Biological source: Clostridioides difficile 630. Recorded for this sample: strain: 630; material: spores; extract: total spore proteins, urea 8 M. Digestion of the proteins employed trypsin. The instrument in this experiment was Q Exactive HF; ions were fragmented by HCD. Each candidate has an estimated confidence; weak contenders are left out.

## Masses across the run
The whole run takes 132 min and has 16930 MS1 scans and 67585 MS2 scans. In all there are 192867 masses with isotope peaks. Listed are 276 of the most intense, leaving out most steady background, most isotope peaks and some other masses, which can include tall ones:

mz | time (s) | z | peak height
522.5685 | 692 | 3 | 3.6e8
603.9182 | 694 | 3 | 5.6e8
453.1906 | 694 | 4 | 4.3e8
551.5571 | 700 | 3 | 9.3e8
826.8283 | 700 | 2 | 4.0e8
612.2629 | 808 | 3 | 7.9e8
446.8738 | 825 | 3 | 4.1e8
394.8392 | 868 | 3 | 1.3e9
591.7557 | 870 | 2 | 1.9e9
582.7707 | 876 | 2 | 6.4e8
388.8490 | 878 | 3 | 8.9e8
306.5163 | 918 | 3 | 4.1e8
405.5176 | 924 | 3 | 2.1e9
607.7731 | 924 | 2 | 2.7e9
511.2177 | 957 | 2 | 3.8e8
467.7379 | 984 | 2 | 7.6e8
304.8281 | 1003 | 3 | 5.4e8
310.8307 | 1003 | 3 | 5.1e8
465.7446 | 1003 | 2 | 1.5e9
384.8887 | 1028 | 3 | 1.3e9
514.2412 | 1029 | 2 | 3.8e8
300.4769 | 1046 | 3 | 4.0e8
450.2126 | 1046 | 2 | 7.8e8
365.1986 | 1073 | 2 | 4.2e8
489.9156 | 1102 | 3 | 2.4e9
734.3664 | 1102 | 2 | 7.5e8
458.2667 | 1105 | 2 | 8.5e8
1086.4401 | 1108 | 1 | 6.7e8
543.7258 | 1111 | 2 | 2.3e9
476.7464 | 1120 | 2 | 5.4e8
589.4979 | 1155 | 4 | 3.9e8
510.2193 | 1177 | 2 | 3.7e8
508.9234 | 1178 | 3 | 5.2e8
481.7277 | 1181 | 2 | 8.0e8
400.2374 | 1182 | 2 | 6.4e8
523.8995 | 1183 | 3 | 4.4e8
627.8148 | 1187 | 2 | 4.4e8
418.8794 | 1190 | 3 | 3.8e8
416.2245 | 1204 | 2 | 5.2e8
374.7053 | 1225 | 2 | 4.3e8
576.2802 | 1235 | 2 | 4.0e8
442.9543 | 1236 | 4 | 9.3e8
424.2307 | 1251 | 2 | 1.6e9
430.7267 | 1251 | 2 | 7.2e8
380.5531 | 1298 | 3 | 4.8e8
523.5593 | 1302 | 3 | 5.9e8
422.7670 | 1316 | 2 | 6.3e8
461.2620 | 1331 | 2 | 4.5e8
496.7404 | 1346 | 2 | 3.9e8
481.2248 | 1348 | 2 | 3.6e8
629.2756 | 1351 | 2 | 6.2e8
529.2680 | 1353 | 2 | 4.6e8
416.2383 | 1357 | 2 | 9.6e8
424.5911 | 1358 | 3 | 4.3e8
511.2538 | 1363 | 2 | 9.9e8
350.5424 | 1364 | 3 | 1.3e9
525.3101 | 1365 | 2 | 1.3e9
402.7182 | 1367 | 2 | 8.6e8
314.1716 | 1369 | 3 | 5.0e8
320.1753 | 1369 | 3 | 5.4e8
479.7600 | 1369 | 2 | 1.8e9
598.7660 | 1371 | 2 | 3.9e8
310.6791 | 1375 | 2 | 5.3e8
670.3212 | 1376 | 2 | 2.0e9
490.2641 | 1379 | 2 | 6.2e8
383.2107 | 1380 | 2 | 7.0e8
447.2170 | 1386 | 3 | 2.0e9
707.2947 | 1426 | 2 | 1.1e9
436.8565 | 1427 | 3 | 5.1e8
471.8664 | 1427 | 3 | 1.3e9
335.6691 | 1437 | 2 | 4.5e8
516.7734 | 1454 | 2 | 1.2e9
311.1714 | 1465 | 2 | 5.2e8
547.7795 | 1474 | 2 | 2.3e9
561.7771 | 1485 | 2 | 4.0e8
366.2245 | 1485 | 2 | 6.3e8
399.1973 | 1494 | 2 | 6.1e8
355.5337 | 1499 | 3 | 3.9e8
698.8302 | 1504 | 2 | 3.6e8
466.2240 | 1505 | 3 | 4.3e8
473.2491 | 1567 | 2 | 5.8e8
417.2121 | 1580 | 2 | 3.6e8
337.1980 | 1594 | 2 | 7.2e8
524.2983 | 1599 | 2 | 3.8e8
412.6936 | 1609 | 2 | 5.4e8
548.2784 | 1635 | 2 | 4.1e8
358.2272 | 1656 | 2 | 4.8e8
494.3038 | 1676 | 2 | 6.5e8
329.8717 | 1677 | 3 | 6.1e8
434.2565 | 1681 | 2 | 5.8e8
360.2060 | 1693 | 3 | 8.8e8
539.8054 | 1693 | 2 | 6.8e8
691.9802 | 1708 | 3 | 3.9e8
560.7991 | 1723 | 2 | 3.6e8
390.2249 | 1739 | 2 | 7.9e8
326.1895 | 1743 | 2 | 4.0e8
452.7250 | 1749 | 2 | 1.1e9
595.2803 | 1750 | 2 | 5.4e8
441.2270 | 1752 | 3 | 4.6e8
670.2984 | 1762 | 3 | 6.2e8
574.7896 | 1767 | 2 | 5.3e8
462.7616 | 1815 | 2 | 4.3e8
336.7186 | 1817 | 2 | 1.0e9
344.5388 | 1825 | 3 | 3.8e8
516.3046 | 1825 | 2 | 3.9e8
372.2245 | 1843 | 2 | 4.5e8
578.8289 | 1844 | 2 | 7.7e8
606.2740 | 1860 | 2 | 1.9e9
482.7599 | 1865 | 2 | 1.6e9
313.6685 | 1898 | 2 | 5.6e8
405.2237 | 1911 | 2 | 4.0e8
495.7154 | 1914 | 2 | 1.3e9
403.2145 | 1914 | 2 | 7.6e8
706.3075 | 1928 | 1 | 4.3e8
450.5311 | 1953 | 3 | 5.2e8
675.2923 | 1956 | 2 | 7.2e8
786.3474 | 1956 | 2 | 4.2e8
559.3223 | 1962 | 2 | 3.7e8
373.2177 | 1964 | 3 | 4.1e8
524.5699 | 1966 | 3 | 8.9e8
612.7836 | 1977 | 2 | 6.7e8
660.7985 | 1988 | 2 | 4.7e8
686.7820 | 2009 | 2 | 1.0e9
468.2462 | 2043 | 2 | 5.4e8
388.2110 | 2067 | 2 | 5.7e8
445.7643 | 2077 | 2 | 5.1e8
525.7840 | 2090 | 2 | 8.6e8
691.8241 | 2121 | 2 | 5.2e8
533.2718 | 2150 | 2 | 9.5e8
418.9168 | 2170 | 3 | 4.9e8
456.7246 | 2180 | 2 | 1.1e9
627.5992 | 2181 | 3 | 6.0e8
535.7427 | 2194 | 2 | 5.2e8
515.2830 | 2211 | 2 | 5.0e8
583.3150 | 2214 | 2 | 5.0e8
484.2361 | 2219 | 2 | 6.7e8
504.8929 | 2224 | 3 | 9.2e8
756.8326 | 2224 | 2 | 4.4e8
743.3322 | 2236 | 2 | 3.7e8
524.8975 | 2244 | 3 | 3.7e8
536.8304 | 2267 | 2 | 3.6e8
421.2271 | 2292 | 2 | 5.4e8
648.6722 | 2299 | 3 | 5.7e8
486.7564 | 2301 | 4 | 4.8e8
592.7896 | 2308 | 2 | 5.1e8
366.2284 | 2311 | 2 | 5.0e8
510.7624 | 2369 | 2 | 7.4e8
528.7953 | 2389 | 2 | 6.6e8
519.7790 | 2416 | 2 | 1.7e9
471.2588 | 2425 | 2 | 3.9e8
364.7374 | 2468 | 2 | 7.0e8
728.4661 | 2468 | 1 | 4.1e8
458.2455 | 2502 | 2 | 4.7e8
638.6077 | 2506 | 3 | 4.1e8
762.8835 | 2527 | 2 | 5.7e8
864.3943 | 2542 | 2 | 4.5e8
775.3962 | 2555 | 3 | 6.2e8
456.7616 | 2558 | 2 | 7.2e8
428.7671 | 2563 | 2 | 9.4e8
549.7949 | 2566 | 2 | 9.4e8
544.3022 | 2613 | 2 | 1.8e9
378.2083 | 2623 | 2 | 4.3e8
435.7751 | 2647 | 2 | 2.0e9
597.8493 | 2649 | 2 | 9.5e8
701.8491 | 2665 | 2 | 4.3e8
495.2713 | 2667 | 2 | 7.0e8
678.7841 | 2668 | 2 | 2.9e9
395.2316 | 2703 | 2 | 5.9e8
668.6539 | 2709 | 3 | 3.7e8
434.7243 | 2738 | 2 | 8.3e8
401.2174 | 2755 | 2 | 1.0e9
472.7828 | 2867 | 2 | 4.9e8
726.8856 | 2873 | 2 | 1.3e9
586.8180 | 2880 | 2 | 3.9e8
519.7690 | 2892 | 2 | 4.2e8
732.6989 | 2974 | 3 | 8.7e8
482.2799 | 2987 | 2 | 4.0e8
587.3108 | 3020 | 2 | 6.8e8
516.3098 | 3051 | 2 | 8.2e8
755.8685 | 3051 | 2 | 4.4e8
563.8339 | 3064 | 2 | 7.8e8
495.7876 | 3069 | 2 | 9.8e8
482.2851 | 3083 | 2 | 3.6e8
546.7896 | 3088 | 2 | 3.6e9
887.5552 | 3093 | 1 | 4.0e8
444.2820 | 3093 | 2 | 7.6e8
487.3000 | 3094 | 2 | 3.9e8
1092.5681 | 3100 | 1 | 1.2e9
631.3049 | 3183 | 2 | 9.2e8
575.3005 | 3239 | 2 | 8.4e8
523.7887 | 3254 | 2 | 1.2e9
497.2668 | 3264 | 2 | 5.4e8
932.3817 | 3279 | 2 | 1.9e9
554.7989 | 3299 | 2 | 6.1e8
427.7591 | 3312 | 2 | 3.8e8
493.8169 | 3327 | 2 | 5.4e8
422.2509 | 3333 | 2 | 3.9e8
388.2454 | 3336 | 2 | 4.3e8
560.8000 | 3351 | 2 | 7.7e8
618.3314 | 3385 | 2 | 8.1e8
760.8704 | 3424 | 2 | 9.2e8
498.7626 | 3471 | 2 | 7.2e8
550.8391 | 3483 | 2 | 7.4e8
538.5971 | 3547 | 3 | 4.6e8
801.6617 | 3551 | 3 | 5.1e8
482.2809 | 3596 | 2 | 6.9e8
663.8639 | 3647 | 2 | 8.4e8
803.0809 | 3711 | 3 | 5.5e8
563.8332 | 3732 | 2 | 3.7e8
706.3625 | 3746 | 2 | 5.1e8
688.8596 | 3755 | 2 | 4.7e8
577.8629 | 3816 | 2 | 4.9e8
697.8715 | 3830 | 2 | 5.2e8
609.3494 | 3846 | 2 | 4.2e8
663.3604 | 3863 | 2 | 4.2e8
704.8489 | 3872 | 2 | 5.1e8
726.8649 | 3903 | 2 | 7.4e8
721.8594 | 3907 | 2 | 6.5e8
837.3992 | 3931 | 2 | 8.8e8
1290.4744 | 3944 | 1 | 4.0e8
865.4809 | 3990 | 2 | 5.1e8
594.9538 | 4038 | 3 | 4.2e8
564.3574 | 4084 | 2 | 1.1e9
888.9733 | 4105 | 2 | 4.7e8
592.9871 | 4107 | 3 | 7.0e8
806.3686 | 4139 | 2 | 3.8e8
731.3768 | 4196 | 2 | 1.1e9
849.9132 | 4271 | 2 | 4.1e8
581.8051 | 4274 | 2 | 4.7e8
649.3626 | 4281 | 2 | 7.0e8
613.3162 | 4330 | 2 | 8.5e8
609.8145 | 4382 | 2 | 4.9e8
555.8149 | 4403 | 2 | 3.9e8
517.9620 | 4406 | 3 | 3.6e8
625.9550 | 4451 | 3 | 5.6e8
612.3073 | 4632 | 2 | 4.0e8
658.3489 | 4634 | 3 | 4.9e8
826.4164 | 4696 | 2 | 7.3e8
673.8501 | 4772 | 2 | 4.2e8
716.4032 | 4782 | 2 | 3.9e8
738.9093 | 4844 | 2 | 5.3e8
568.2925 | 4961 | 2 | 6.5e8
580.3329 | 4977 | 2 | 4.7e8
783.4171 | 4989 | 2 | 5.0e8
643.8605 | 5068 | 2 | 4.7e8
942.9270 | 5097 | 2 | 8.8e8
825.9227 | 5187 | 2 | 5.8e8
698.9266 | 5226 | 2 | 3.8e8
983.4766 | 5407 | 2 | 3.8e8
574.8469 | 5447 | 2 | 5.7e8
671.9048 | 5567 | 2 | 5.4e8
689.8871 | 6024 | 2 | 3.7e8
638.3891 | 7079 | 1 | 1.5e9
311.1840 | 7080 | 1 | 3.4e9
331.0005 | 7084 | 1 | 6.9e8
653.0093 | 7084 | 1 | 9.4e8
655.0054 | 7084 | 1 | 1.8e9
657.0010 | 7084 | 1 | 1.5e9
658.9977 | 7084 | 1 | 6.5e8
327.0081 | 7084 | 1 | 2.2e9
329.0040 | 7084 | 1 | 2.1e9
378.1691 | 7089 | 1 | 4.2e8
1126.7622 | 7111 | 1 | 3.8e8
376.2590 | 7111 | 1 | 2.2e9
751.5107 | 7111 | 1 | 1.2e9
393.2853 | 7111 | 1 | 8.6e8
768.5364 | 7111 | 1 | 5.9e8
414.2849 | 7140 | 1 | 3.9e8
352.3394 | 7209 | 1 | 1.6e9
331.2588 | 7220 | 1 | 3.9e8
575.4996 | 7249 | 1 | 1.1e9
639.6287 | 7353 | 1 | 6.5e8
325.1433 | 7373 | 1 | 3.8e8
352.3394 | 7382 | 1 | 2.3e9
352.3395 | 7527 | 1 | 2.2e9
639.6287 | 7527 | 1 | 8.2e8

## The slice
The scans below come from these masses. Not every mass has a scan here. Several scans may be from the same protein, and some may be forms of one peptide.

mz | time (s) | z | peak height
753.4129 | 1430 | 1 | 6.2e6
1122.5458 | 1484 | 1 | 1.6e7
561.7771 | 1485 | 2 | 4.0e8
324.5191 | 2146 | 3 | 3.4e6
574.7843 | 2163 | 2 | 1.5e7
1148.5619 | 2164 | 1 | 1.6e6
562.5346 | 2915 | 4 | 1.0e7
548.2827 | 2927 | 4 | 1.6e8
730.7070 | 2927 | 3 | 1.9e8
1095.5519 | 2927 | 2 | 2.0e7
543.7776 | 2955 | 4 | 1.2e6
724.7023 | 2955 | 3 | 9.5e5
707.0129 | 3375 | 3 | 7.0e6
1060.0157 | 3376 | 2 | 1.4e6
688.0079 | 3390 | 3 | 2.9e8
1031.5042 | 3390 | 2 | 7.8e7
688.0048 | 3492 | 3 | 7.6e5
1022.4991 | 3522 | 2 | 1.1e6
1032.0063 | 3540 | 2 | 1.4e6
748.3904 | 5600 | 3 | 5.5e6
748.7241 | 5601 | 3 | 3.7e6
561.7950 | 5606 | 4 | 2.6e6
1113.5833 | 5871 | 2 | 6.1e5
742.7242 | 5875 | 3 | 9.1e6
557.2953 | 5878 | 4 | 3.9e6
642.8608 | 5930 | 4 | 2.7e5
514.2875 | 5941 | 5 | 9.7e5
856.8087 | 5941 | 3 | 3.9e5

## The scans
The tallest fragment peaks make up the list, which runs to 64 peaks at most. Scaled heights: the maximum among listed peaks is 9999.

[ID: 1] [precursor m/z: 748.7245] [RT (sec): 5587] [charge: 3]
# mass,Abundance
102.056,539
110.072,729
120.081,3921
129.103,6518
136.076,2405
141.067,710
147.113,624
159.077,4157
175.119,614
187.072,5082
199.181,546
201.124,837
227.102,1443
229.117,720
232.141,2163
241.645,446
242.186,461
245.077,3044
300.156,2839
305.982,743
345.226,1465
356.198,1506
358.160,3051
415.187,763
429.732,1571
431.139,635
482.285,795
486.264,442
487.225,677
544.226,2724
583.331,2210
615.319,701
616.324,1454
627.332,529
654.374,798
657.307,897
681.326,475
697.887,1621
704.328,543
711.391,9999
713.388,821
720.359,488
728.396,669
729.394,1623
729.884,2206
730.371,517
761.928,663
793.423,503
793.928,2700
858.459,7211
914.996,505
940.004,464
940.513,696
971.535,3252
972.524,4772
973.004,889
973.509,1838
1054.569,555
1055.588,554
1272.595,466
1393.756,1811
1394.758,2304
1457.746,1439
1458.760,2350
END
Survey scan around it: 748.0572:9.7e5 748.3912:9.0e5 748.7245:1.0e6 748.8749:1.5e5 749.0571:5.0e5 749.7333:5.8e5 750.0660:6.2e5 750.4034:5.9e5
Interpreted peaks: 175.12 (y1); 232.14 (y2); 345.23 (y3); 482.29 (y4); 241.65 (y4++); 583.33 (y5); 654.37 (y6); 711.39 (y7); 356.20 (y7++); 858.46 (y8); 429.73 (y8++); 971.54 (y9); 616.32 (y11++); 1457.75 (y13); 729.39 (y13++); 793.42 (y14++); 187.07 (b2); 300.16 (b3); 415.19 (b4); 544.23 (b5); 657.31 (b6); 1393.76 (y13-CH4SO); 159.08 (a2); 201.12 (internal-ID-CO); 227.10 (internal-PE); 229.12 (internal-ID); 242.19 (internal-IK); 245.08 (internal-DE); 358.16 (internal-IDE); 487.23 (internal-PEIM[Oxidation]); 102.06 (imm. E); 110.07 (imm. H); 120.08 (imm. F); 793.93 (y14++ isotope); 1394.76 (y13-CH4SO isotope); 1458.76 (y13 isotope)
Likeliest peptide: DAIDEIKPEIM[Oxidation]LFGATHIGR at M+2 (prob. 99%)
Protein: Alpha-subunit of electron transfer flavoprotein (etfA1, Q188I8)

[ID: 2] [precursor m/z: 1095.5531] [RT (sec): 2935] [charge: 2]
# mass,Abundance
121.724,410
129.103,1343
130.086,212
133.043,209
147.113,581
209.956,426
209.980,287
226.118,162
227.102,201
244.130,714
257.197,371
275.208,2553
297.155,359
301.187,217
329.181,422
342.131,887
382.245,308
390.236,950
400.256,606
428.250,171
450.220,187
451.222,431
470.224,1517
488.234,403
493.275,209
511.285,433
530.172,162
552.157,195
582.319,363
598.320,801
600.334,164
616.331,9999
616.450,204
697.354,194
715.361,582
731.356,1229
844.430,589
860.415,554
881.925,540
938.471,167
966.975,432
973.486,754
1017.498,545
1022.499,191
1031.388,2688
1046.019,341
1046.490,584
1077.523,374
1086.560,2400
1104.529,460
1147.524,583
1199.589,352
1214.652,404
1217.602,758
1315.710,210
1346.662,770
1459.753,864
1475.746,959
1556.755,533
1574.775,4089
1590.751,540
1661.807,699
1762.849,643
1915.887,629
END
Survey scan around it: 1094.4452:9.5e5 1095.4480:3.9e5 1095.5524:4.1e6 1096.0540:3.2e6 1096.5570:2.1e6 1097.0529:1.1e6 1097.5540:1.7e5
Interpreted peaks: 147.11 (y1); 275.21 (y2); 390.24 (y3); 616.33 (y5); 731.36 (y6); 844.43 (y7); 973.49 (y8); 1086.56 (y9); 1214.65 (y10); 1315.71 (y11); 1475.75 (y12); 1590.75 (y13); 1661.81 (y14); 1762.85 (y15); 881.93 (y15++); 938.47 (y16++); 966.98 (y17++); 1017.50 (y18++); 1046.02 (y19++); 428.25 (b5); 600.33 (b7); 715.36 (b8); 1104.53 (b11); 1217.60 (b12); 1346.66 (b13); 1459.75 (b14); 1574.78 (b15); 1915.89 (b18); 1022.50 (b19++); 130.09 (y1-NH3); 257.20 (y2-H2O); 598.32 (y5-H2O); 297.16 (b4-H2O); 511.29 (b6-H2O); 582.32 (b7-H2O); 697.35 (b8-H2O); 1199.59 (b12-H2O); 1556.76 (b15-H2O); 129.10 (a2); 400.26 (a5); 227.10 (internal-PE); 244.13 (internal-DK); 329.18 (internal-GTGL); 342.13 (internal-DPE); 470.22 (internal-PEDK); 133.04 (imm. C(cam))
Likeliest peptide: VGTGLTADC[Carbamidomethyl]TKLEIDPEDKK (prob. 99%)
Protein: Alpha-subunit of electron transfer flavoprotein (etfA1, Q188I8)

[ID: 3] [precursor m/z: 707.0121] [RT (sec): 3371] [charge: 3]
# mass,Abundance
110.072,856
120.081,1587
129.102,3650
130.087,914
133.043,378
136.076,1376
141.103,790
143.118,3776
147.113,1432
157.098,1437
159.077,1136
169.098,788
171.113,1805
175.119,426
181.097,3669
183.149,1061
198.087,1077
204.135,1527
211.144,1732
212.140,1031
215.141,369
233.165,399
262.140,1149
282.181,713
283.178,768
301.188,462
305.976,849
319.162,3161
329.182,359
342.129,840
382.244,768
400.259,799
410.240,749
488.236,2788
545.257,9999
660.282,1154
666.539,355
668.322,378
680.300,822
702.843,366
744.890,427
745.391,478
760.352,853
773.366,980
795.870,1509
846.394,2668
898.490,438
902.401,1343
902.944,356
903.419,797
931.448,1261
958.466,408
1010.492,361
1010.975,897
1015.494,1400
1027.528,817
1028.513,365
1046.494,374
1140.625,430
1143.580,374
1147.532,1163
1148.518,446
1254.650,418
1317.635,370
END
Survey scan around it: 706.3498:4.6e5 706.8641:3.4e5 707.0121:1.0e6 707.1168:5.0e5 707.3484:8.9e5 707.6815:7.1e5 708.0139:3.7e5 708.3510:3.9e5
Interpreted peaks: 147.11 (y1); 262.14 (y2); 545.26 (y4); 660.28 (y5); 773.37 (y6); 902.40 (y7); 1015.49 (y8); 1143.58 (y9); 702.84 (y11++); 760.35 (y12++); 795.87 (y13++); 846.39 (y14++); 902.94 (y15++); 931.45 (y16++); 1010.49 (y18++); 157.10 (b2); 130.09 (y1-NH3); 410.24 (b5-H2O); 129.10 (a2); 143.12 (internal-GL-CO); 159.08 (internal-GT); 171.11 (internal-GL); 215.14 (internal-LT); 329.18 (internal-GTGL); 133.04 (imm. C(cam))
Likeliest peptide: VGTGLTADC[Carbamidomethyl]TKLEIDPE[Carbamidomethyl]DK (prob. 35%) / VGTGLTADC[Carbamidomethyl]TKLEIDPED[Carbamidomethyl]K (prob. 30%) / VGTGLTADC[Carbamidomethyl]TKLEID[Carbamidomethyl]PEDK (prob. 5%) / none of these (prob. 30%)
The fragments leave the site open.
Protein: Alpha-subunit of electron transfer flavoprotein (etfA1, Q188I8), if the peptide is right

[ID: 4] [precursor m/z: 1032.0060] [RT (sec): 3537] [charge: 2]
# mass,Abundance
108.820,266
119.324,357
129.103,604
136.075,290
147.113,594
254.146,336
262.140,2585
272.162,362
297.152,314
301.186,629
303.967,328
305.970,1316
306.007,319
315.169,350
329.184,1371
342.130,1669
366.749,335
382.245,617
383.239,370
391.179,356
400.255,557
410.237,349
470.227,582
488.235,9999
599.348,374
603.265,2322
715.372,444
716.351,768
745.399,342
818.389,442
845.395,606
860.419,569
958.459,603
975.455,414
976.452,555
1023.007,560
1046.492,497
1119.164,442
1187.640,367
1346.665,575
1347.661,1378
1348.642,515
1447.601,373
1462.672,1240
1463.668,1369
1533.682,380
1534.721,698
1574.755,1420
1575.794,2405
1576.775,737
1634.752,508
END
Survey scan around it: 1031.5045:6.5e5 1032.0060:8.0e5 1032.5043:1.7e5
Interpreted peaks: 147.11 (y1); 262.14 (y2); 391.18 (y3); 488.24 (y4); 603.27 (y5); 716.35 (y6); 845.40 (y7); 958.46 (y8); 1347.66 (y11); 1462.67 (y12); 1533.68 (y13); 1634.75 (y14); 315.17 (b4); 715.37 (b8); 976.45 (b10); 1346.67 (b13); 1574.76 (b15); 470.23 (y4-H2O); 297.15 (b4-H2O); 410.24 (b5-H2O); 129.10 (a2); 1023.01 (parent-NH3++); 272.16 (internal-TGL); 329.18 (internal-GTGL); 342.13 (internal-DPE); 1463.67 (y12 isotope)
Likeliest peptide: VGTGLTADC[Carbamidomethyl]TKLEIDPEDK at M+1 (prob. 99%)
Protein: Alpha-subunit of electron transfer flavoprotein (etfA1, Q188I8)

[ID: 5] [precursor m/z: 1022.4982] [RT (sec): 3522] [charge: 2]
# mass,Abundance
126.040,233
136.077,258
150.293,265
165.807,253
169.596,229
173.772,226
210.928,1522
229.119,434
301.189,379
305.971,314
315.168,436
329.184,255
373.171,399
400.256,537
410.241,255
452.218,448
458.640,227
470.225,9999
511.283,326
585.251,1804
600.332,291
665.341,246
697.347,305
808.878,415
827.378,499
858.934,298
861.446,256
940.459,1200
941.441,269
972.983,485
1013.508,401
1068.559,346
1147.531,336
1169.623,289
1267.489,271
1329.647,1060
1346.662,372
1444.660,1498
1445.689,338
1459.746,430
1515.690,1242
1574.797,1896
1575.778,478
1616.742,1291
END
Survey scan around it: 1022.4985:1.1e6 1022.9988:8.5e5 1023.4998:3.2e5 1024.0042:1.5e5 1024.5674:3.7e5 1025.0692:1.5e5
Compared with scan 2, this peptide measures about 146.11 Da lighter. Shared peaks include scan 2's b7, b13, b14 and b15. Shifted by that mass: that scan's y5 to 470.23 (y4 here), y6 to 585.25 (y5 here), y8 to 827.38 (y7 here), y9 to 940.46 (y8 here), y10 to 1068.56 (y9 here).
Interpreted peaks: 373.17 (y3); 470.23 (y4); 585.25 (y5); 827.38 (y7); 940.46 (y8); 1068.56 (y9); 1169.62 (y10); 1329.65 (y11); 1444.66 (y12); 1515.69 (y13); 1616.74 (y14); 808.88 (y14++); 315.17 (b4); 600.33 (b7); 1346.66 (b13); 1459.75 (b14); 1574.80 (b15); 452.22 (y4-H2O); 410.24 (b5-H2O); 511.28 (b6-H2O); 697.35 (b8-H2O); 1013.51 (parent-H2O++); 229.12 (internal-ID); 329.18 (internal-GTGL)
Likeliest peptide: VGTGLTADC[Carbamidomethyl]TKLEIDPED[Dehydrated]K (prob. 70%) / VGTGLTADC[Carbamidomethyl]TKLEIDPE[Dehydrated]DK (prob. 20%)
The fragments leave the site open.
Protein: Alpha-subunit of electron transfer flavoprotein (etfA1, Q188I8)

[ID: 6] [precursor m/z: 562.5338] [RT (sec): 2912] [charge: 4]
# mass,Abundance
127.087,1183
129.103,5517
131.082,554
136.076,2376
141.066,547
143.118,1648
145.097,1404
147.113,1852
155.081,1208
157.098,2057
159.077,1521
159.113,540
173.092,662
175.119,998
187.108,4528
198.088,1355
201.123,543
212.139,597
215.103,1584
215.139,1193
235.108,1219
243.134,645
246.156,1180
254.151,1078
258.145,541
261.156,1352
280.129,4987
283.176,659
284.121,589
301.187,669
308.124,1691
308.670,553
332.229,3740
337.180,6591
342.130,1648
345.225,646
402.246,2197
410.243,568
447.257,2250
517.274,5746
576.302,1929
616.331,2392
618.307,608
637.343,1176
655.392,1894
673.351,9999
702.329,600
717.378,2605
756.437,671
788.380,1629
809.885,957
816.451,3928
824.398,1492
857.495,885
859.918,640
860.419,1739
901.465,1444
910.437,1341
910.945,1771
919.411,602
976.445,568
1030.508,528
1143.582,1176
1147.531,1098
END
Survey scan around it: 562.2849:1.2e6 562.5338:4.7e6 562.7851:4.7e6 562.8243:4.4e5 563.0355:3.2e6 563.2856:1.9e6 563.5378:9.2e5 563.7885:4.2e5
Compared with scan 2, the neutral mass is about 57.01 Da heavier. Recurring here: that scan's y1. Moved by the same mass: that scan's y2 to 332.23, y3 to 447.26, y5 to 673.35, y6 to 788.38, y7 to 901.47.
Interpreted peaks: 147.11 (y1); 332.23 (y2); 447.26 (y3); 576.30 (y4); 673.35 (y5); 337.18 (y5++); 788.38 (y6); 901.47 (y7); 1030.51 (y8); 1143.58 (y9); 824.40 (y13++); 859.92 (y14++); 910.44 (y15++); 157.10 (b2); 258.15 (b3); 976.45 (b10); 410.24 (b5-H2O); 129.10 (a2); 342.13 (internal-DPE); 910.95 (y15++ isotope)
Likeliest peptide: VGTGLTADC[Carbamidomethyl]TKLEIDPEDK[Carbamidomethyl]K (prob. 75%) / none of these (prob. 25%)
Protein: Alpha-subunit of electron transfer flavoprotein (etfA1, Q188I8), if the peptide is right

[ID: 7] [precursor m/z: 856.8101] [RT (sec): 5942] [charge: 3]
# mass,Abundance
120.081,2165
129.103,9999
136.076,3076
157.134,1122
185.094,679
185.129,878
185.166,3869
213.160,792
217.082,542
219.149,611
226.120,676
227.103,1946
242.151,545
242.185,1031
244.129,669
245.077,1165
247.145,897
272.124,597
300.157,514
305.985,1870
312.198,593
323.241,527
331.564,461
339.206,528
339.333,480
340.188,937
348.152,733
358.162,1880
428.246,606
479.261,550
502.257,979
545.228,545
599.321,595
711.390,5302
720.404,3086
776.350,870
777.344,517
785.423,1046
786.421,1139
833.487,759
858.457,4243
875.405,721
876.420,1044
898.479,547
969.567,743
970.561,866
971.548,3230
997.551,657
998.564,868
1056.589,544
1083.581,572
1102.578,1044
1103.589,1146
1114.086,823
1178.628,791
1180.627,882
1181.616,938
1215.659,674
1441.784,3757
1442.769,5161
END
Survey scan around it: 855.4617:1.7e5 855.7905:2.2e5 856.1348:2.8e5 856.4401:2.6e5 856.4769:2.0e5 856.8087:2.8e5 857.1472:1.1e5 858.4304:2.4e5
Interpreted peaks: 711.39 (y7); 858.46 (y8); 971.55 (y9); 1102.58 (y10); 1215.66 (y11); 1441.78 (y13); 785.42 (y14++); 213.16 (b2); 997.55 (b9); 599.32 (y11-H2O++); 323.24 (b3-H2O); 312.20 (b6-NH3++); 185.17 (a2); 969.57 (a9); 300.16 (internal-DAI); 340.19 (internal-PEI); 358.16 (internal-IDE); 120.08 (imm. F); 1103.59 (y10 isotope)
Likeliest peptide: VIKDAIDEIKPEIMLFGATHIGR at M+2 (prob. 90%)
Protein: Alpha-subunit of electron transfer flavoprotein (etfA1, Q188I8)

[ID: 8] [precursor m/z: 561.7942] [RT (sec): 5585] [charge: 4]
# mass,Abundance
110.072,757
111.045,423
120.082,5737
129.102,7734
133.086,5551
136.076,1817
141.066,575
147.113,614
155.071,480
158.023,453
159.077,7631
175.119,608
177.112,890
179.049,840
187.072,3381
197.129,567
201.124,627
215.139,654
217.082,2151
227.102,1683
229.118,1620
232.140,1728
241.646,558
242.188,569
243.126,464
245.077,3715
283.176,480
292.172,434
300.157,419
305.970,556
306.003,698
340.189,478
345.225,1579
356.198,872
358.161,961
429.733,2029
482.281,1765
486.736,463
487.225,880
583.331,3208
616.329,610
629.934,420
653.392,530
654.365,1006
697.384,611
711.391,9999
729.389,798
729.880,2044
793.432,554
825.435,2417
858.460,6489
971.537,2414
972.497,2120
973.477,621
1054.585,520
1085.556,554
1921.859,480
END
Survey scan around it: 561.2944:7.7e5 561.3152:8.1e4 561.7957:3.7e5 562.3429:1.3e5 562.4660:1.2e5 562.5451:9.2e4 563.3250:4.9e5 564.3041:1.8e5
Interpreted peaks: 175.12 (y1); 232.14 (y2); 345.23 (y3); 482.28 (y4); 241.65 (y4++); 583.33 (y5); 292.17 (y5++); 654.37 (y6); 711.39 (y7); 356.20 (y7++); 858.46 (y8); 429.73 (y8++); 971.54 (y9); 616.33 (y11++); 729.39 (y13++); 793.43 (y14++); 187.07 (b2); 300.16 (b3); 1054.59 (y10-CH4SO); 697.38 (y13-CH4SO++); 159.08 (a2); 201.12 (internal-ID-CO); 217.08 (internal-DE-CO); 227.10 (internal-PE); 229.12 (internal-ID); 242.19 (internal-IK); 245.08 (internal-DE); 340.19 (internal-PEI); 358.16 (internal-IDE); 487.23 (internal-PEIM[Oxidation]); 110.07 (imm. H); 120.08 (imm. F)
Likeliest peptide: DAIDEIKPEIM[Oxidation]LFGATHIGR at M+2 (prob. 99%)
Protein: Alpha-subunit of electron transfer flavoprotein (etfA1, Q188I8)

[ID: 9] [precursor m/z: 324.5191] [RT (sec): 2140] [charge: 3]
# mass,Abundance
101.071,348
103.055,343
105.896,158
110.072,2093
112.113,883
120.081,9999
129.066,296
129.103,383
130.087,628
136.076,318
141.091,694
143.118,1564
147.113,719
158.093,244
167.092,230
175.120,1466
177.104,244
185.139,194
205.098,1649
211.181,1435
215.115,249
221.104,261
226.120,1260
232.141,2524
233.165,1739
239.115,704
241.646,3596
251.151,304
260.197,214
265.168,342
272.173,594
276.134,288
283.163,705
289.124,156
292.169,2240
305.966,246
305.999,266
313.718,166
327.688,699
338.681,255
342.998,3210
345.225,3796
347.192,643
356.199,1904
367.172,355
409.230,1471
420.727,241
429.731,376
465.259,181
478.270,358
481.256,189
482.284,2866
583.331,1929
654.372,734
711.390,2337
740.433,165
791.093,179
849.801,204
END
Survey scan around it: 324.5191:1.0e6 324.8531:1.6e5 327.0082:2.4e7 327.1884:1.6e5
Interpreted peaks: 175.12 (y1); 232.14 (y2); 345.23 (y3); 482.28 (y4); 241.65 (y4++); 583.33 (y5); 292.17 (y5++); 654.37 (y6); 327.69 (y6++); 711.39 (y7); 356.20 (y7++); 429.73 (y8++); 158.09 (y1-NH3); 215.12 (y2-NH3); 465.26 (y4-NH3); 283.16 (y5-H2O++); 347.19 (y7-H2O++); 420.73 (y8-H2O++); 233.17 (a2); 101.07 (internal-GA-CO); 129.07 (internal-GA); 177.10 (internal-FG-CO); 205.10 (internal-FG); 221.10 (internal-TH-H2O); 239.12 (internal-TH); 251.15 (internal-HI); 276.13 (internal-FGA); 367.17 (internal-GATH); 110.07 (imm. H); 120.08 (imm. F)
Likeliest peptide: LFGATHIGR (prob. 99%)
Protein: Alpha-subunit of electron transfer flavoprotein (etfA1, Q188I8)

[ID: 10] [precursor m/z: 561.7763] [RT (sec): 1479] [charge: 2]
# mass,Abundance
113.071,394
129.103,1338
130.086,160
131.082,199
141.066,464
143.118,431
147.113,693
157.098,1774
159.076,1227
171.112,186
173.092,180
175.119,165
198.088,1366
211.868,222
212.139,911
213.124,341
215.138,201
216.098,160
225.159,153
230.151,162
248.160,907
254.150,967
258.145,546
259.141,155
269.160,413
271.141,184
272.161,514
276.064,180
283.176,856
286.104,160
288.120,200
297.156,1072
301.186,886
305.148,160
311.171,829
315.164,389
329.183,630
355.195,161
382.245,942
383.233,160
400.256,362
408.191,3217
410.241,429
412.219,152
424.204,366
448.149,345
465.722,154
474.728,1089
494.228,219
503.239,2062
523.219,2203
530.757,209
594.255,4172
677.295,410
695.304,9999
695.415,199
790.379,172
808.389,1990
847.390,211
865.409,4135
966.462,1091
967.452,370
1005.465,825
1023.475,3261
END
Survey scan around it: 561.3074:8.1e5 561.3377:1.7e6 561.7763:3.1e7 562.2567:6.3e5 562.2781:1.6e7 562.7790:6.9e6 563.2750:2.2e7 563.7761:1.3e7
Compared with scan 2, this peptide measures about 1067.55 Da lighter. The peaks in common include that scan's y1. Moved by the same mass: that scan's y11 to 248.16 (y2 here), y12 to 408.19 (y3 here), y14 to 594.26 (y5 here), y15 to 695.30 (y6 here).
Interpreted peaks: 147.11 (y1); 248.16 (y2); 408.19 (y3); 523.22 (y4); 594.26 (y5); 695.30 (y6); 808.39 (y7); 865.41 (y8); 966.46 (y9); 1023.48 (y10); 157.10 (b2); 258.15 (b3); 315.16 (b4); 130.09 (y1-NH3); 677.30 (y6-H2O); 790.38 (y7-H2O); 847.39 (y8-H2O); 424.20 (y8-H2O++); 474.73 (y9-H2O++); 1005.47 (y10-H2O); 503.24 (y10-H2O++); 297.16 (b4-H2O); 410.24 (b5-H2O); 129.10 (a2); 230.15 (a3); 131.08 (internal-GT-CO); 141.07 (internal-GT-H2O); 143.12 (internal-GL-CO); 159.08 (internal-GT); 171.11 (internal-GL); 173.09 (internal-TA); 198.09 (internal-GTG-H2O); 215.14 (internal-LT); 216.10 (internal-GTG); 254.15 (internal-TGL-H2O); 272.16 (internal-TGL); 276.06 (internal-DC[Carbamidomethyl]); 288.12 (internal-TAD); 329.18 (internal-GTGL); 448.15 (internal-TADC[Carbamidomethyl])
Likeliest peptide: VGTGLTADC[Carbamidomethyl]TK (prob. 99%)
Protein: Alpha-subunit of electron transfer flavoprotein (etfA1, Q188I8)

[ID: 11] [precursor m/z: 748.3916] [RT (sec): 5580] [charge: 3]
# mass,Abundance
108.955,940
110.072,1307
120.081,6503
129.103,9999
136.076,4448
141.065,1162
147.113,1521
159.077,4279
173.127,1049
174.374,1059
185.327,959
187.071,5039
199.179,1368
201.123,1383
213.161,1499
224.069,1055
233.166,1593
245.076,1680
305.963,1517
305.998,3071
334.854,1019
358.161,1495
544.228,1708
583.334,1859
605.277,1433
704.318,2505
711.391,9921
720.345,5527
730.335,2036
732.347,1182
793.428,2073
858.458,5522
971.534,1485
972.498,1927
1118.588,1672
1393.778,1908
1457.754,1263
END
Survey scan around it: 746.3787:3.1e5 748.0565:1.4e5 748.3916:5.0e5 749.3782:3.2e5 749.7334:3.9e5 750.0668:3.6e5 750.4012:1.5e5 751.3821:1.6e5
Interpreted peaks: 583.33 (y5); 711.39 (y7); 858.46 (y8); 971.53 (y9); 1118.59 (y10); 1457.75 (y13); 793.43 (y14++); 187.07 (b2); 544.23 (b5); 159.08 (a2); 245.08 (internal-DE); 358.16 (internal-IDE); 110.07 (imm. H); 120.08 (imm. F)
Likeliest peptide: DAIDEIKPEIM[Oxidation]LFGATHIGR at M+1 (prob. 90%)
Protein: Alpha-subunit of electron transfer flavoprotein (etfA1, Q188I8)

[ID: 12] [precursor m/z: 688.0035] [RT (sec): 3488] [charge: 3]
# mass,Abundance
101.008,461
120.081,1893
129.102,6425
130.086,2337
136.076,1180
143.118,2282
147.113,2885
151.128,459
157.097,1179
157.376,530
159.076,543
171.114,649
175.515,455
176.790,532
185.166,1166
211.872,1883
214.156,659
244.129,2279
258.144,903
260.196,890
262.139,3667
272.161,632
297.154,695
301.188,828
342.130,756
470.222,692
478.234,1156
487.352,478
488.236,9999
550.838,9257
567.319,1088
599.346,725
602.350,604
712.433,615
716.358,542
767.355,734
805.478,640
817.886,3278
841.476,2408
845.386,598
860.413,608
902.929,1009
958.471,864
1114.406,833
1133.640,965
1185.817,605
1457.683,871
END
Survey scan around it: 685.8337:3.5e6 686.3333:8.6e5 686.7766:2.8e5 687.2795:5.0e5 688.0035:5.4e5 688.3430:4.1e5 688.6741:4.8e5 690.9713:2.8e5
Against scan 2, the neutral mass is about 128.10 Da lighter. Recurring here: scan 2's y1. Moved by the same mass, divided by the ion's charge: scan 2's y3 to 262.14 (y2 here), y5 to 488.24 (y4 here), y8 to 845.39 (y7 here), y9 to 958.47 (y8 here), y15++ to 817.89 (y14++ here).
Interpreted peaks: 147.11 (y1); 262.14 (y2); 488.24 (y4); 845.39 (y7); 958.47 (y8); 767.36 (y13++); 817.89 (y14++); 902.93 (y16++); 157.10 (b2); 258.14 (b3); 130.09 (y1-NH3); 244.13 (y2-H2O); 470.22 (y4-H2O); 297.15 (b4-H2O); 129.10 (a2); 143.12 (internal-GL-CO); 159.08 (internal-GT); 171.11 (internal-GL); 272.16 (internal-TGL); 342.13 (internal-DPE)
Likeliest peptide: VGTGLTADC[Carbamidomethyl]TKLEIDPEDK (prob. 99%)
Protein: Alpha-subunit of electron transfer flavoprotein (etfA1, Q188I8)

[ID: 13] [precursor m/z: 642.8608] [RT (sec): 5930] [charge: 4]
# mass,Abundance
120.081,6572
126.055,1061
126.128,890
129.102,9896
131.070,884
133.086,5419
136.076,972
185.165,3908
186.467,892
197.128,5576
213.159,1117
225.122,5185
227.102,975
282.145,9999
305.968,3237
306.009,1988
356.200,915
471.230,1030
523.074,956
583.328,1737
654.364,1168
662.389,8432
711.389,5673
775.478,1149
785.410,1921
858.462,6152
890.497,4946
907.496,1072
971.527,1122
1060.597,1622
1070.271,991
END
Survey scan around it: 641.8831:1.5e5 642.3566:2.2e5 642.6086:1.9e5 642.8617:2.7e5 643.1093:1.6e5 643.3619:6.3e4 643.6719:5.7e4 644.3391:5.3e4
Interpreted peaks: 583.33 (y5); 654.36 (y6); 711.39 (y7); 356.20 (y7++); 858.46 (y8); 971.53 (y9); 785.41 (y21+++); 213.16 (b2); 185.17 (a2); 120.08 (imm. F)
Likeliest peptide: VIKDAIDEIKPEIMLFGATHIGR at M+2 (prob. 90%)
Protein: Alpha-subunit of electron transfer flavoprotein (etfA1, Q188I8)

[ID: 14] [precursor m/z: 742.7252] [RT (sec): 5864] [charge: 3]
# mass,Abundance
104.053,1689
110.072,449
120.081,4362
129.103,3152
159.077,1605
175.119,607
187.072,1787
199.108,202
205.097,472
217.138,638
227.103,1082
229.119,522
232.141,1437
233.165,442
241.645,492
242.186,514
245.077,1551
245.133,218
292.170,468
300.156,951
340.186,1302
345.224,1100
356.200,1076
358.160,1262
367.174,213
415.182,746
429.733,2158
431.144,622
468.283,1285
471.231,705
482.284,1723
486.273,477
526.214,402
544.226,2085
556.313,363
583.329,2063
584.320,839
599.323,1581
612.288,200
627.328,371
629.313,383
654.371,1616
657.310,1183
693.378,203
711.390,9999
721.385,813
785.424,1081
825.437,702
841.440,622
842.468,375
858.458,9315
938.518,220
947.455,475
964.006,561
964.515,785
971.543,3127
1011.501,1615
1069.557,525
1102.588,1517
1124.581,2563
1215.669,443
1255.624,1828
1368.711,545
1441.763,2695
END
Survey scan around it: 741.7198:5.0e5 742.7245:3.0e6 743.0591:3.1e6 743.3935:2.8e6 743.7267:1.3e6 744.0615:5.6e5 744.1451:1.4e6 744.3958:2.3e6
Compared with scan 9, this peptide measures about 1254.62 Da heavier. The peaks in common include that scan's y4, y4++, y5, y5++, y6, y7, y7++ and y8++.
Interpreted peaks: 175.12 (y1); 232.14 (y2); 345.22 (y3); 482.28 (y4); 241.65 (y4++); 583.33 (y5); 292.17 (y5++); 654.37 (y6); 711.39 (y7); 356.20 (y7++); 858.46 (y8); 429.73 (y8++); 971.54 (y9); 486.27 (y9++); 1102.59 (y10); 1215.67 (y11); 1441.76 (y13); 721.39 (y13++); 964.01 (y17++); 187.07 (b2); 300.16 (b3); 415.18 (b4); 544.23 (b5); 657.31 (b6); 1011.50 (b9); 1124.58 (b10); 1255.62 (b11); 1368.71 (b12); 693.38 (y7-H2O); 841.44 (y8-NH3); 526.21 (b5-H2O); 159.08 (a2); 629.31 (a6); 199.11 (internal-PE-CO); 205.10 (internal-FG); 217.14 (internal-IM-CO); 227.10 (internal-PE); 229.12 (internal-ID); 242.19 (internal-IK); 245.08 (internal-DE); 245.13 (internal-IM); 340.19 (internal-PEI); 358.16 (internal-IDE); 367.17 (internal-GATH); 468.28 (internal-EIKP); 471.23 (internal-PEIM); 104.05 (imm. M); 110.07 (imm. H); 120.08 (imm. F); 964.52 (y17++ isotope)
Likeliest peptide: DAIDEIKPEIMLFGATHIGR (prob. 99%)
Protein: Alpha-subunit of electron transfer flavoprotein (etfA1, Q188I8)

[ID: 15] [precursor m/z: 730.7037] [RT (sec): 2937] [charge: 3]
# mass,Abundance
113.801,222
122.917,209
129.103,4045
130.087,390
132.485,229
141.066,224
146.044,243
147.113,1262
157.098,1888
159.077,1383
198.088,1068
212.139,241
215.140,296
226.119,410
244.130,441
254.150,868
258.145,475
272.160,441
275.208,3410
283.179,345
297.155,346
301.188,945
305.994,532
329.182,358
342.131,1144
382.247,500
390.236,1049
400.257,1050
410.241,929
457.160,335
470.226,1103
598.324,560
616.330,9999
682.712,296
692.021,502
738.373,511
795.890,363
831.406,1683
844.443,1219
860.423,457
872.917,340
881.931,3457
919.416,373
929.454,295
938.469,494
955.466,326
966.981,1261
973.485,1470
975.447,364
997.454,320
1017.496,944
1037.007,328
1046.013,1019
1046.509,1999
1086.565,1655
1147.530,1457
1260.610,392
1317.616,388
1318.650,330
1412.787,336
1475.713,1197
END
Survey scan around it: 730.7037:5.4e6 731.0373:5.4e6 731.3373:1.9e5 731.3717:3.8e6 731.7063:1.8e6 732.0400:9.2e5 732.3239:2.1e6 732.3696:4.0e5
Same neutral mass as scan 2, at another charge and at about the same time. The peaks in common include scan 2's y7, y8, y9, y15++, y16++, y17++, y18++ and y19++.
Interpreted peaks: 147.11 (y1); 275.21 (y2); 390.24 (y3); 616.33 (y5); 844.44 (y7); 973.49 (y8); 1086.57 (y9); 738.37 (y12++); 795.89 (y13++); 831.41 (y14++); 881.93 (y15++); 938.47 (y16++); 966.98 (y17++); 1017.50 (y18++); 1046.01 (y19++); 157.10 (b2); 258.15 (b3); 130.09 (y1-NH3); 598.32 (y5-H2O); 955.47 (y8-H2O); 872.92 (y15-H2O++); 929.45 (y16-H2O++); 1037.01 (y19-H2O++); 297.16 (b4-H2O); 410.24 (b5-H2O); 129.10 (a2); 141.07 (internal-GT-H2O); 159.08 (internal-GT); 215.14 (internal-LT); 244.13 (internal-DK); 254.15 (internal-TGL-H2O); 272.16 (internal-TGL); 329.18 (internal-GTGL); 342.13 (internal-DPE); 470.23 (internal-PEDK); 1046.51 (y19++ isotope)
Likeliest peptide: VGTGLTADC[Carbamidomethyl]TKLEIDPEDKK (prob. 99%)
Protein: Alpha-subunit of electron transfer flavoprotein (etfA1, Q188I8)

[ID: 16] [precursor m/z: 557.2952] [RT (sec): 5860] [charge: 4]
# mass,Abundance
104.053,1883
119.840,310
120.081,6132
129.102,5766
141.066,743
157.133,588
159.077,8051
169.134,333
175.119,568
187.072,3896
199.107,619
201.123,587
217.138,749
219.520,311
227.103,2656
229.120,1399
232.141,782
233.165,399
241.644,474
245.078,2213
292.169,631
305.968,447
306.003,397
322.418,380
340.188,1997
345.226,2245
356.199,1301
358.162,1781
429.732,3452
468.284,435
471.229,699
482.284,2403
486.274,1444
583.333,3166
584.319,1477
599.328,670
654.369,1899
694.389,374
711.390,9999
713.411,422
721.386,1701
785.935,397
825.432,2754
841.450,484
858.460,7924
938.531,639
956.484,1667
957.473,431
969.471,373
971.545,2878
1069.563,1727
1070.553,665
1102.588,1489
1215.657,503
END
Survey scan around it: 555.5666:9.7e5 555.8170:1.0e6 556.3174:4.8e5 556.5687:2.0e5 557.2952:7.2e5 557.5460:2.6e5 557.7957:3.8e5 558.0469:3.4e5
The same neutral mass as scan 14, in a different charge state and at about the same time. The peaks in common include scan 14's y7++, y8, y8++, y9, y9++, y10, y11 and y13++.
Interpreted peaks: 175.12 (y1); 232.14 (y2); 345.23 (y3); 482.28 (y4); 241.64 (y4++); 583.33 (y5); 292.17 (y5++); 654.37 (y6); 711.39 (y7); 356.20 (y7++); 858.46 (y8); 429.73 (y8++); 971.55 (y9); 486.27 (y9++); 1102.59 (y10); 1215.66 (y11); 721.39 (y13++); 187.07 (b2); 599.33 (y11-H2O++); 159.08 (a2); 199.11 (internal-PE-CO); 201.12 (internal-ID-CO); 227.10 (internal-PE); 229.12 (internal-ID); 245.08 (internal-DE); 340.19 (internal-PEI); 358.16 (internal-IDE); 468.28 (internal-EIKP); 471.23 (internal-PEIM); 104.05 (imm. M); 120.08 (imm. F)
Likeliest peptide: DAIDEIKPEIMLFGATHIGR (prob. 99%)
Protein: Alpha-subunit of electron transfer flavoprotein (etfA1, Q188I8)

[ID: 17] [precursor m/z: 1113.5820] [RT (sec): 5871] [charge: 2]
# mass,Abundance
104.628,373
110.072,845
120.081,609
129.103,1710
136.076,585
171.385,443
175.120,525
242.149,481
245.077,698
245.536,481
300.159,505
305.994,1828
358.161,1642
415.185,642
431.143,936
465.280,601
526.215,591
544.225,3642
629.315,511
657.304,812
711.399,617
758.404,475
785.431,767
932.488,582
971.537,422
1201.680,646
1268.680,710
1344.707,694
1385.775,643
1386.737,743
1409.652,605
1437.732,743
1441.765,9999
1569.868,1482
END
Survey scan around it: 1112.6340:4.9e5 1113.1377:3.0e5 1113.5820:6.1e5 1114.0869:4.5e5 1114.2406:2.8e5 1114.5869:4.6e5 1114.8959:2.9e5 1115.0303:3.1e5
Same neutral mass as scan 16, in a different charge state and at about the same time. The peaks in common include that scan's y1, y7 and y9.
Interpreted peaks: 175.12 (y1); 711.40 (y7); 971.54 (y9); 1344.71 (y12); 1441.77 (y13); 1569.87 (y14); 785.43 (y14++); 300.16 (b3); 415.19 (b4); 544.23 (b5); 657.30 (b6); 758.40 (b13++); 526.22 (b5-H2O); 932.49 (b17-H2O++); 629.32 (a6); 245.08 (internal-DE); 358.16 (internal-IDE); 110.07 (imm. H); 120.08 (imm. F)
Likeliest peptide: DAIDEIKPEIMLFGATHIGR (prob. 90%)
Protein: Alpha-subunit of electron transfer flavoprotein (etfA1, Q188I8)

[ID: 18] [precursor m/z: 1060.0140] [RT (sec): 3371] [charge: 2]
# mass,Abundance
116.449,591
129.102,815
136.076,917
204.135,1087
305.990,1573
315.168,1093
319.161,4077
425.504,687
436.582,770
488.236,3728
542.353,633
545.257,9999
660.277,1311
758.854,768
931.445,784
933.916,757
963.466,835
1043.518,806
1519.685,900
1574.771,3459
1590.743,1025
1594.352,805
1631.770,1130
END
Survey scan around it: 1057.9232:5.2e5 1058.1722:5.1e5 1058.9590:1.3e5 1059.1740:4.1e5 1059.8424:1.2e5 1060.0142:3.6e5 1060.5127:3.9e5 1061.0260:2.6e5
Interpreted peaks: 204.14 (y1); 319.16 (y2); 545.26 (y4); 660.28 (y5); 1519.69 (y12); 1590.74 (y13); 931.45 (y16++); 315.17 (b4); 1574.77 (b15); 129.10 (a2)
Likeliest peptide: VGTGLTADC[Carbamidomethyl]TKLEIDPEDK[Carbamidomethyl] (prob. 20%) / VGTGLTADC[Carbamidomethyl]TKLEIDPED[Carbamidomethyl]K (prob. 10%) / VGTGLTADC[Carbamidomethyl]TKLEIDPE[Carbamidomethyl]DK (prob. 5%) / none of these (prob. 65%)
The fragments leave the site open.
Protein: Alpha-subunit of electron transfer flavoprotein (etfA1, Q188I8), if the peptide is right

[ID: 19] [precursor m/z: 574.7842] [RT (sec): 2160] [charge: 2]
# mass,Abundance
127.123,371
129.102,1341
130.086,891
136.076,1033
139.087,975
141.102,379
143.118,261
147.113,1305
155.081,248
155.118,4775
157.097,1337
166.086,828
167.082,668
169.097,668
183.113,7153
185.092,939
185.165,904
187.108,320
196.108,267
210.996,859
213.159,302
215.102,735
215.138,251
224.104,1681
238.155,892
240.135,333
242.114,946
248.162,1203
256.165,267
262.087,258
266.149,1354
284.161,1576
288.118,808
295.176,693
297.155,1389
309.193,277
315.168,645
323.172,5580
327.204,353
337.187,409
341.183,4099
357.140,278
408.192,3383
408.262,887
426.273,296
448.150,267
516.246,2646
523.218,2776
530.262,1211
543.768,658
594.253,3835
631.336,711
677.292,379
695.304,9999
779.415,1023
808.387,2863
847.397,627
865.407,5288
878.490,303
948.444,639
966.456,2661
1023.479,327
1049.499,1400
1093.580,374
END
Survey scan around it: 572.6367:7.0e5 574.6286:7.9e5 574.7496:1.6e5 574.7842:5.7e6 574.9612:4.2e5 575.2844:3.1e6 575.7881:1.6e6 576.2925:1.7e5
Against scan 10, this peptide measures about 26.02 Da heavier. Recurring here: scan 10's y3, y4, y5, y6, y7, y8, y9 and y10. Moved by the same mass: that scan's b2 to 183.11, b3 to 284.16, b4 to 341.18.
Interpreted peaks: 147.11 (y1); 248.16 (y2); 408.19 (y3); 523.22 (y4); 594.25 (y5); 695.30 (y6); 808.39 (y7); 865.41 (y8); 966.46 (y9); 1023.48 (y10); 183.11 (b2); 284.16 (b3); 341.18 (b4); 129.10 (y1-H2O); 130.09 (y1-NH3); 677.29 (y6-H2O); 847.40 (y8-H2O); 948.44 (y9-H2O); 266.15 (b3-H2O); 323.17 (b4-H2O); 155.12 (a2); 256.17 (a3); 215.14 (internal-LT); 262.09 (internal-C[Carbamidomethyl]T); 288.12 (internal-TAD); 448.15 (internal-TADC[Carbamidomethyl])
Likeliest peptide: [Delta:H(2)C(2)]-VGTGLTADC[Carbamidomethyl]TK (prob. 90%)
Protein: Alpha-subunit of electron transfer flavoprotein (etfA1, Q188I8)

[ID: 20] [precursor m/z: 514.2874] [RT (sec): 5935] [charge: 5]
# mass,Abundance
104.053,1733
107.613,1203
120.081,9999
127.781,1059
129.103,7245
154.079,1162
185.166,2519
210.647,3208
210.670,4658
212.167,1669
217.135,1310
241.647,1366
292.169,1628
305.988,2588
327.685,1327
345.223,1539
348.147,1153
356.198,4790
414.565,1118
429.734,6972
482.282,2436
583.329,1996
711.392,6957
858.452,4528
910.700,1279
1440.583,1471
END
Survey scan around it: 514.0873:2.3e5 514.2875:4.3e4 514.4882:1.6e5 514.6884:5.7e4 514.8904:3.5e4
Interpreted peaks: 345.22 (y3); 482.28 (y4); 241.65 (y4++); 583.33 (y5); 292.17 (y5++); 327.69 (y6++); 711.39 (y7); 356.20 (y7++); 858.45 (y8); 429.73 (y8++); 185.17 (a2); 104.05 (imm. M); 120.08 (imm. F)
Likeliest peptide: VIKDAIDEIKPEIMLFGATHIGR at M+1 (prob. 90%)
Protein: Alpha-subunit of electron transfer flavoprotein (etfA1, Q188I8)

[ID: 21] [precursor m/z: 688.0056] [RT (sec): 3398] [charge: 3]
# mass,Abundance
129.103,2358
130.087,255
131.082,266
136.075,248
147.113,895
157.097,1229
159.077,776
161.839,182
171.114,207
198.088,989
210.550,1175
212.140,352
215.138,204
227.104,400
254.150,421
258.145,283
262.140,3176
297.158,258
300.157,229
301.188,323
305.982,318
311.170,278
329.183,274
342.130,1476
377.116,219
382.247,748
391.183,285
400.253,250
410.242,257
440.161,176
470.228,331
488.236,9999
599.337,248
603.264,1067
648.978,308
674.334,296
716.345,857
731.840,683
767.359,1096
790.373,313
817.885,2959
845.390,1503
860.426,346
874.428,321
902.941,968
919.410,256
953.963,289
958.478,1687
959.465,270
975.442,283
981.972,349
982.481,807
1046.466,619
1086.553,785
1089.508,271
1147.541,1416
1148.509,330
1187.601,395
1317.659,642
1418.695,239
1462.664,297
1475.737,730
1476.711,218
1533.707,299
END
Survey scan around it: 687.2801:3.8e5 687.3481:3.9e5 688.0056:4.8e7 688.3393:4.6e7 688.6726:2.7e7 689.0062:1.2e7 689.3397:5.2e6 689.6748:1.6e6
Same precursor as scan 12, but 2 min earlier. The peaks in common include that scan's y1, y2, y4, y7, y8, y13++, y14++ and y16++.
Interpreted peaks: 147.11 (y1); 262.14 (y2); 391.18 (y3); 488.24 (y4); 603.26 (y5); 716.35 (y6); 845.39 (y7); 958.48 (y8); 1086.55 (y9); 1187.60 (y10); 674.33 (y11++); 1462.66 (y12); 731.84 (y12++); 1533.71 (y13); 767.36 (y13++); 817.89 (y14++); 874.43 (y15++); 902.94 (y16++); 981.97 (y18++); 157.10 (b2); 258.15 (b3); 130.09 (y1-NH3); 470.23 (y4-H2O); 297.16 (b4-H2O); 410.24 (b5-H2O); 129.10 (a2); 131.08 (internal-GT-CO); 159.08 (internal-GT); 171.11 (internal-GL); 215.14 (internal-LT); 227.10 (internal-PE); 329.18 (internal-GTGL); 342.13 (internal-DPE); 377.12 (internal-DC[Carbamidomethyl]T); 982.48 (y18++ isotope)
Likeliest peptide: VGTGLTADC[Carbamidomethyl]TKLEIDPEDK (prob. 99%)
Protein: Alpha-subunit of electron transfer flavoprotein (etfA1, Q188I8)

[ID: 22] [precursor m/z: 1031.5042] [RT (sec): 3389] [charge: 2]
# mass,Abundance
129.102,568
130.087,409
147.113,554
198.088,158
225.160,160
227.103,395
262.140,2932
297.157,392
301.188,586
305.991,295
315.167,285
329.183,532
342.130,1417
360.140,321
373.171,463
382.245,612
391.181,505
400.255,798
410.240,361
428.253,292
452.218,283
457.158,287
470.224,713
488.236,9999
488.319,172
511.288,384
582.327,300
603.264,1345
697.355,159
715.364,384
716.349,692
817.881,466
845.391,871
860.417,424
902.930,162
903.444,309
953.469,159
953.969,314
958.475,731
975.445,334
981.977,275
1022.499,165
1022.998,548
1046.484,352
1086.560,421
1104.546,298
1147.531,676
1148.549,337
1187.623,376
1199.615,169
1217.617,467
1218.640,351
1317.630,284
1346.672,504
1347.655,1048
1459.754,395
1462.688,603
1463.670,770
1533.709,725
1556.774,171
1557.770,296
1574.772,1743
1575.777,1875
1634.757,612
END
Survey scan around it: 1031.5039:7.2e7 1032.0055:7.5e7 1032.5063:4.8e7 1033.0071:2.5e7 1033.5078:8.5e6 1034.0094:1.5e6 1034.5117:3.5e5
The same neutral mass as scan 21, at another charge and at about the same time. Shared peaks include scan 21's y8, y9, y10, y12, y13, y14++, y16++ and y18++.
Interpreted peaks: 147.11 (y1); 262.14 (y2); 391.18 (y3); 488.24 (y4); 603.26 (y5); 716.35 (y6); 845.39 (y7); 958.48 (y8); 1086.56 (y9); 1187.62 (y10); 1347.66 (y11); 1462.69 (y12); 1533.71 (y13); 1634.76 (y14); 817.88 (y14++); 902.93 (y16++); 953.47 (y17++); 981.98 (y18++); 315.17 (b4); 428.25 (b5); 715.36 (b8); 1104.55 (b11); 1217.62 (b12); 1346.67 (b13); 1459.75 (b14); 1574.77 (b15); 130.09 (y1-NH3); 373.17 (y3-H2O); 470.22 (y4-H2O); 297.16 (b4-H2O); 410.24 (b5-H2O); 511.29 (b6-H2O); 582.33 (b7-H2O); 697.36 (b8-H2O); 1199.62 (b12-H2O); 1556.77 (b15-H2O); 1557.77 (b15-NH3); 129.10 (a2); 400.26 (a5); 1022.50 (parent-H2O++); 1023.00 (parent-NH3++); 227.10 (internal-PE); 329.18 (internal-GTGL); 342.13 (internal-DPE); 457.16 (internal-DPED); 953.97 (y17++ isotope); 1575.78 (b15 isotope)
Likeliest peptide: VGTGLTADC[Carbamidomethyl]TKLEIDPEDK (prob. 99%)
Protein: Alpha-subunit of electron transfer flavoprotein (etfA1, Q188I8)

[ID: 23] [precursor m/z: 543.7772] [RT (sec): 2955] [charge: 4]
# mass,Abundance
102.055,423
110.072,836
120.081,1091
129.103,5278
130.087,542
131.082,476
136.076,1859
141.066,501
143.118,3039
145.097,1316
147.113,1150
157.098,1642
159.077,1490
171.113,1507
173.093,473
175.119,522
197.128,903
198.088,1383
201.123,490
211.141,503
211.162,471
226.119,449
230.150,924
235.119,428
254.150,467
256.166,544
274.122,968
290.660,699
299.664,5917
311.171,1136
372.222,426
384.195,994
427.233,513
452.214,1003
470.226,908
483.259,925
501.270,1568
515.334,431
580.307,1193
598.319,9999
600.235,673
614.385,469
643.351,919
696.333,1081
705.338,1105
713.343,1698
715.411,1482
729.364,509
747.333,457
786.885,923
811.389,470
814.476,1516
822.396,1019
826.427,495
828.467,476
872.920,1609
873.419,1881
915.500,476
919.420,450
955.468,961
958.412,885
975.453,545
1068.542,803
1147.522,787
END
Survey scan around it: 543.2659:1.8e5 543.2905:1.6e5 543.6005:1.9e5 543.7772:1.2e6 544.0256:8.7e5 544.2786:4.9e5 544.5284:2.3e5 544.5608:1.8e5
Against scan 15, the neutral mass is about 18.01 Da lighter. Recurring here: that scan's b2 and y1. Shifted by that mass: scan 15's y3 to 372.22, y5 to 598.32, y7 to 826.43, y8 to 955.47, y9 to 1068.54.
Interpreted peaks: 147.11 (y1); 372.22 (y3); 501.27 (y4); 598.32 (y5); 299.66 (y5++); 713.34 (y6); 826.43 (y7); 955.47 (y8); 1068.54 (y9); 729.36 (y12++); 786.89 (y13++); 822.40 (y14++); 872.92 (y15++); 157.10 (b2); 130.09 (y1-NH3); 483.26 (y4-H2O); 580.31 (y5-H2O); 290.66 (y5-H2O++); 958.41 (b10-H2O); 129.10 (a2); 230.15 (a3); 131.08 (internal-GT-CO); 141.07 (internal-GT-H2O); 143.12 (internal-GL-CO); 145.10 (internal-TA-CO); 159.08 (internal-GT); 171.11 (internal-GL); 173.09 (internal-TA); 226.12 (internal-D[Dehydrated]K); 452.21 (internal-PED[Dehydrated]K); 102.06 (imm. E); 873.42 (y15++ isotope)
Likeliest peptide: VGTGLTADC[Carbamidomethyl]TKLEIDPED[Dehydrated]KK (prob. 85%) / none of these (prob. 15%)
Protein: Alpha-subunit of electron transfer flavoprotein (etfA1, Q188I8)

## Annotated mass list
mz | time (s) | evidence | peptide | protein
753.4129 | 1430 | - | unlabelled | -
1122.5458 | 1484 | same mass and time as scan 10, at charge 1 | VGTGLTADC[Carbamidomethyl]TK | etfA1
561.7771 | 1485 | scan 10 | VGTGLTADC[Carbamidomethyl]TK | etfA1
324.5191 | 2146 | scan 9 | LFGATHIGR | etfA1
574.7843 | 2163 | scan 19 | [Delta:H(2)C(2)]-VGTGLTADC[Carbamidomethyl]TK | etfA1
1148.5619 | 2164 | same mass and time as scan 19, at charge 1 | [Delta:H(2)C(2)]-VGTGLTADC[Carbamidomethyl]TK | etfA1
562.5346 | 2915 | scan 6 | VGTGLTADC[Carbamidomethyl]TKLEIDPEDK[Carbamidomethyl]K (uncertain) | etfA1, if the peptide is right
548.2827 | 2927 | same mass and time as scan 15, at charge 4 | VGTGLTADC[Carbamidomethyl]TKLEIDPEDKK | etfA1
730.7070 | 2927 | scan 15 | VGTGLTADC[Carbamidomethyl]TKLEIDPEDKK | etfA1
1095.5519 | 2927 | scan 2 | VGTGLTADC[Carbamidomethyl]TKLEIDPEDKK | etfA1
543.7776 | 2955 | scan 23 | VGTGLTADC[Carbamidomethyl]TKLEIDPED[Dehydrated]KK | etfA1
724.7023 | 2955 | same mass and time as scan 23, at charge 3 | VGTGLTADC[Carbamidomethyl]TKLEIDPED[Dehydrated]KK | etfA1
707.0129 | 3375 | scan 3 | VGTGLTADC[Carbamidomethyl]TKLEIDPE[Carbamidomethyl]DK (only a guess) | etfA1, if the peptide is right
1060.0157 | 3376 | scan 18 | VGTGLTADC[Carbamidomethyl]TKLEIDPEDK[Carbamidomethyl] (only a guess) | etfA1, if the peptide is right
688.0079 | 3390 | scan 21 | VGTGLTADC[Carbamidomethyl]TKLEIDPEDK | etfA1
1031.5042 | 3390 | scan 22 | VGTGLTADC[Carbamidomethyl]TKLEIDPEDK | etfA1
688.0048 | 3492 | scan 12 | VGTGLTADC[Carbamidomethyl]TKLEIDPEDK | etfA1
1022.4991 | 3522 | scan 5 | VGTGLTADC[Carbamidomethyl]TKLEIDPED[Dehydrated]K (site uncertain) | etfA1
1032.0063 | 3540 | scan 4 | VGTGLTADC[Carbamidomethyl]TKLEIDPEDK at M+1 | etfA1
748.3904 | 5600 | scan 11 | DAIDEIKPEIM[Oxidation]LFGATHIGR at M+1 | etfA1
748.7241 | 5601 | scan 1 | DAIDEIKPEIM[Oxidation]LFGATHIGR at M+2 | etfA1
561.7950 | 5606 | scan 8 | DAIDEIKPEIM[Oxidation]LFGATHIGR at M+2 | etfA1
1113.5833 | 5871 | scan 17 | DAIDEIKPEIMLFGATHIGR | etfA1
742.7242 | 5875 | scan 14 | DAIDEIKPEIMLFGATHIGR | etfA1
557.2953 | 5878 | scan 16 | DAIDEIKPEIMLFGATHIGR | etfA1
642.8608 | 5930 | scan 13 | VIKDAIDEIKPEIMLFGATHIGR at M+2 | etfA1
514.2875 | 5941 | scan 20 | VIKDAIDEIKPEIMLFGATHIGR at M+1 | etfA1
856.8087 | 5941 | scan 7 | VIKDAIDEIKPEIMLFGATHIGR at M+2 | etfA1

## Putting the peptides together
- Scans 1, 2, 4, 5, 7, 8, 9, 10, 11, 12, 13, 14, 15, 16, 17, 19, 20, 21, 22 and 23: 6 peptides of Alpha-subunit of electron transfer flavoprotein (etfA1, Q188I8). These scans cover residues 89-111 and 121-140 of its 345 residues. Scans 3, 6 and 18 may belong here too.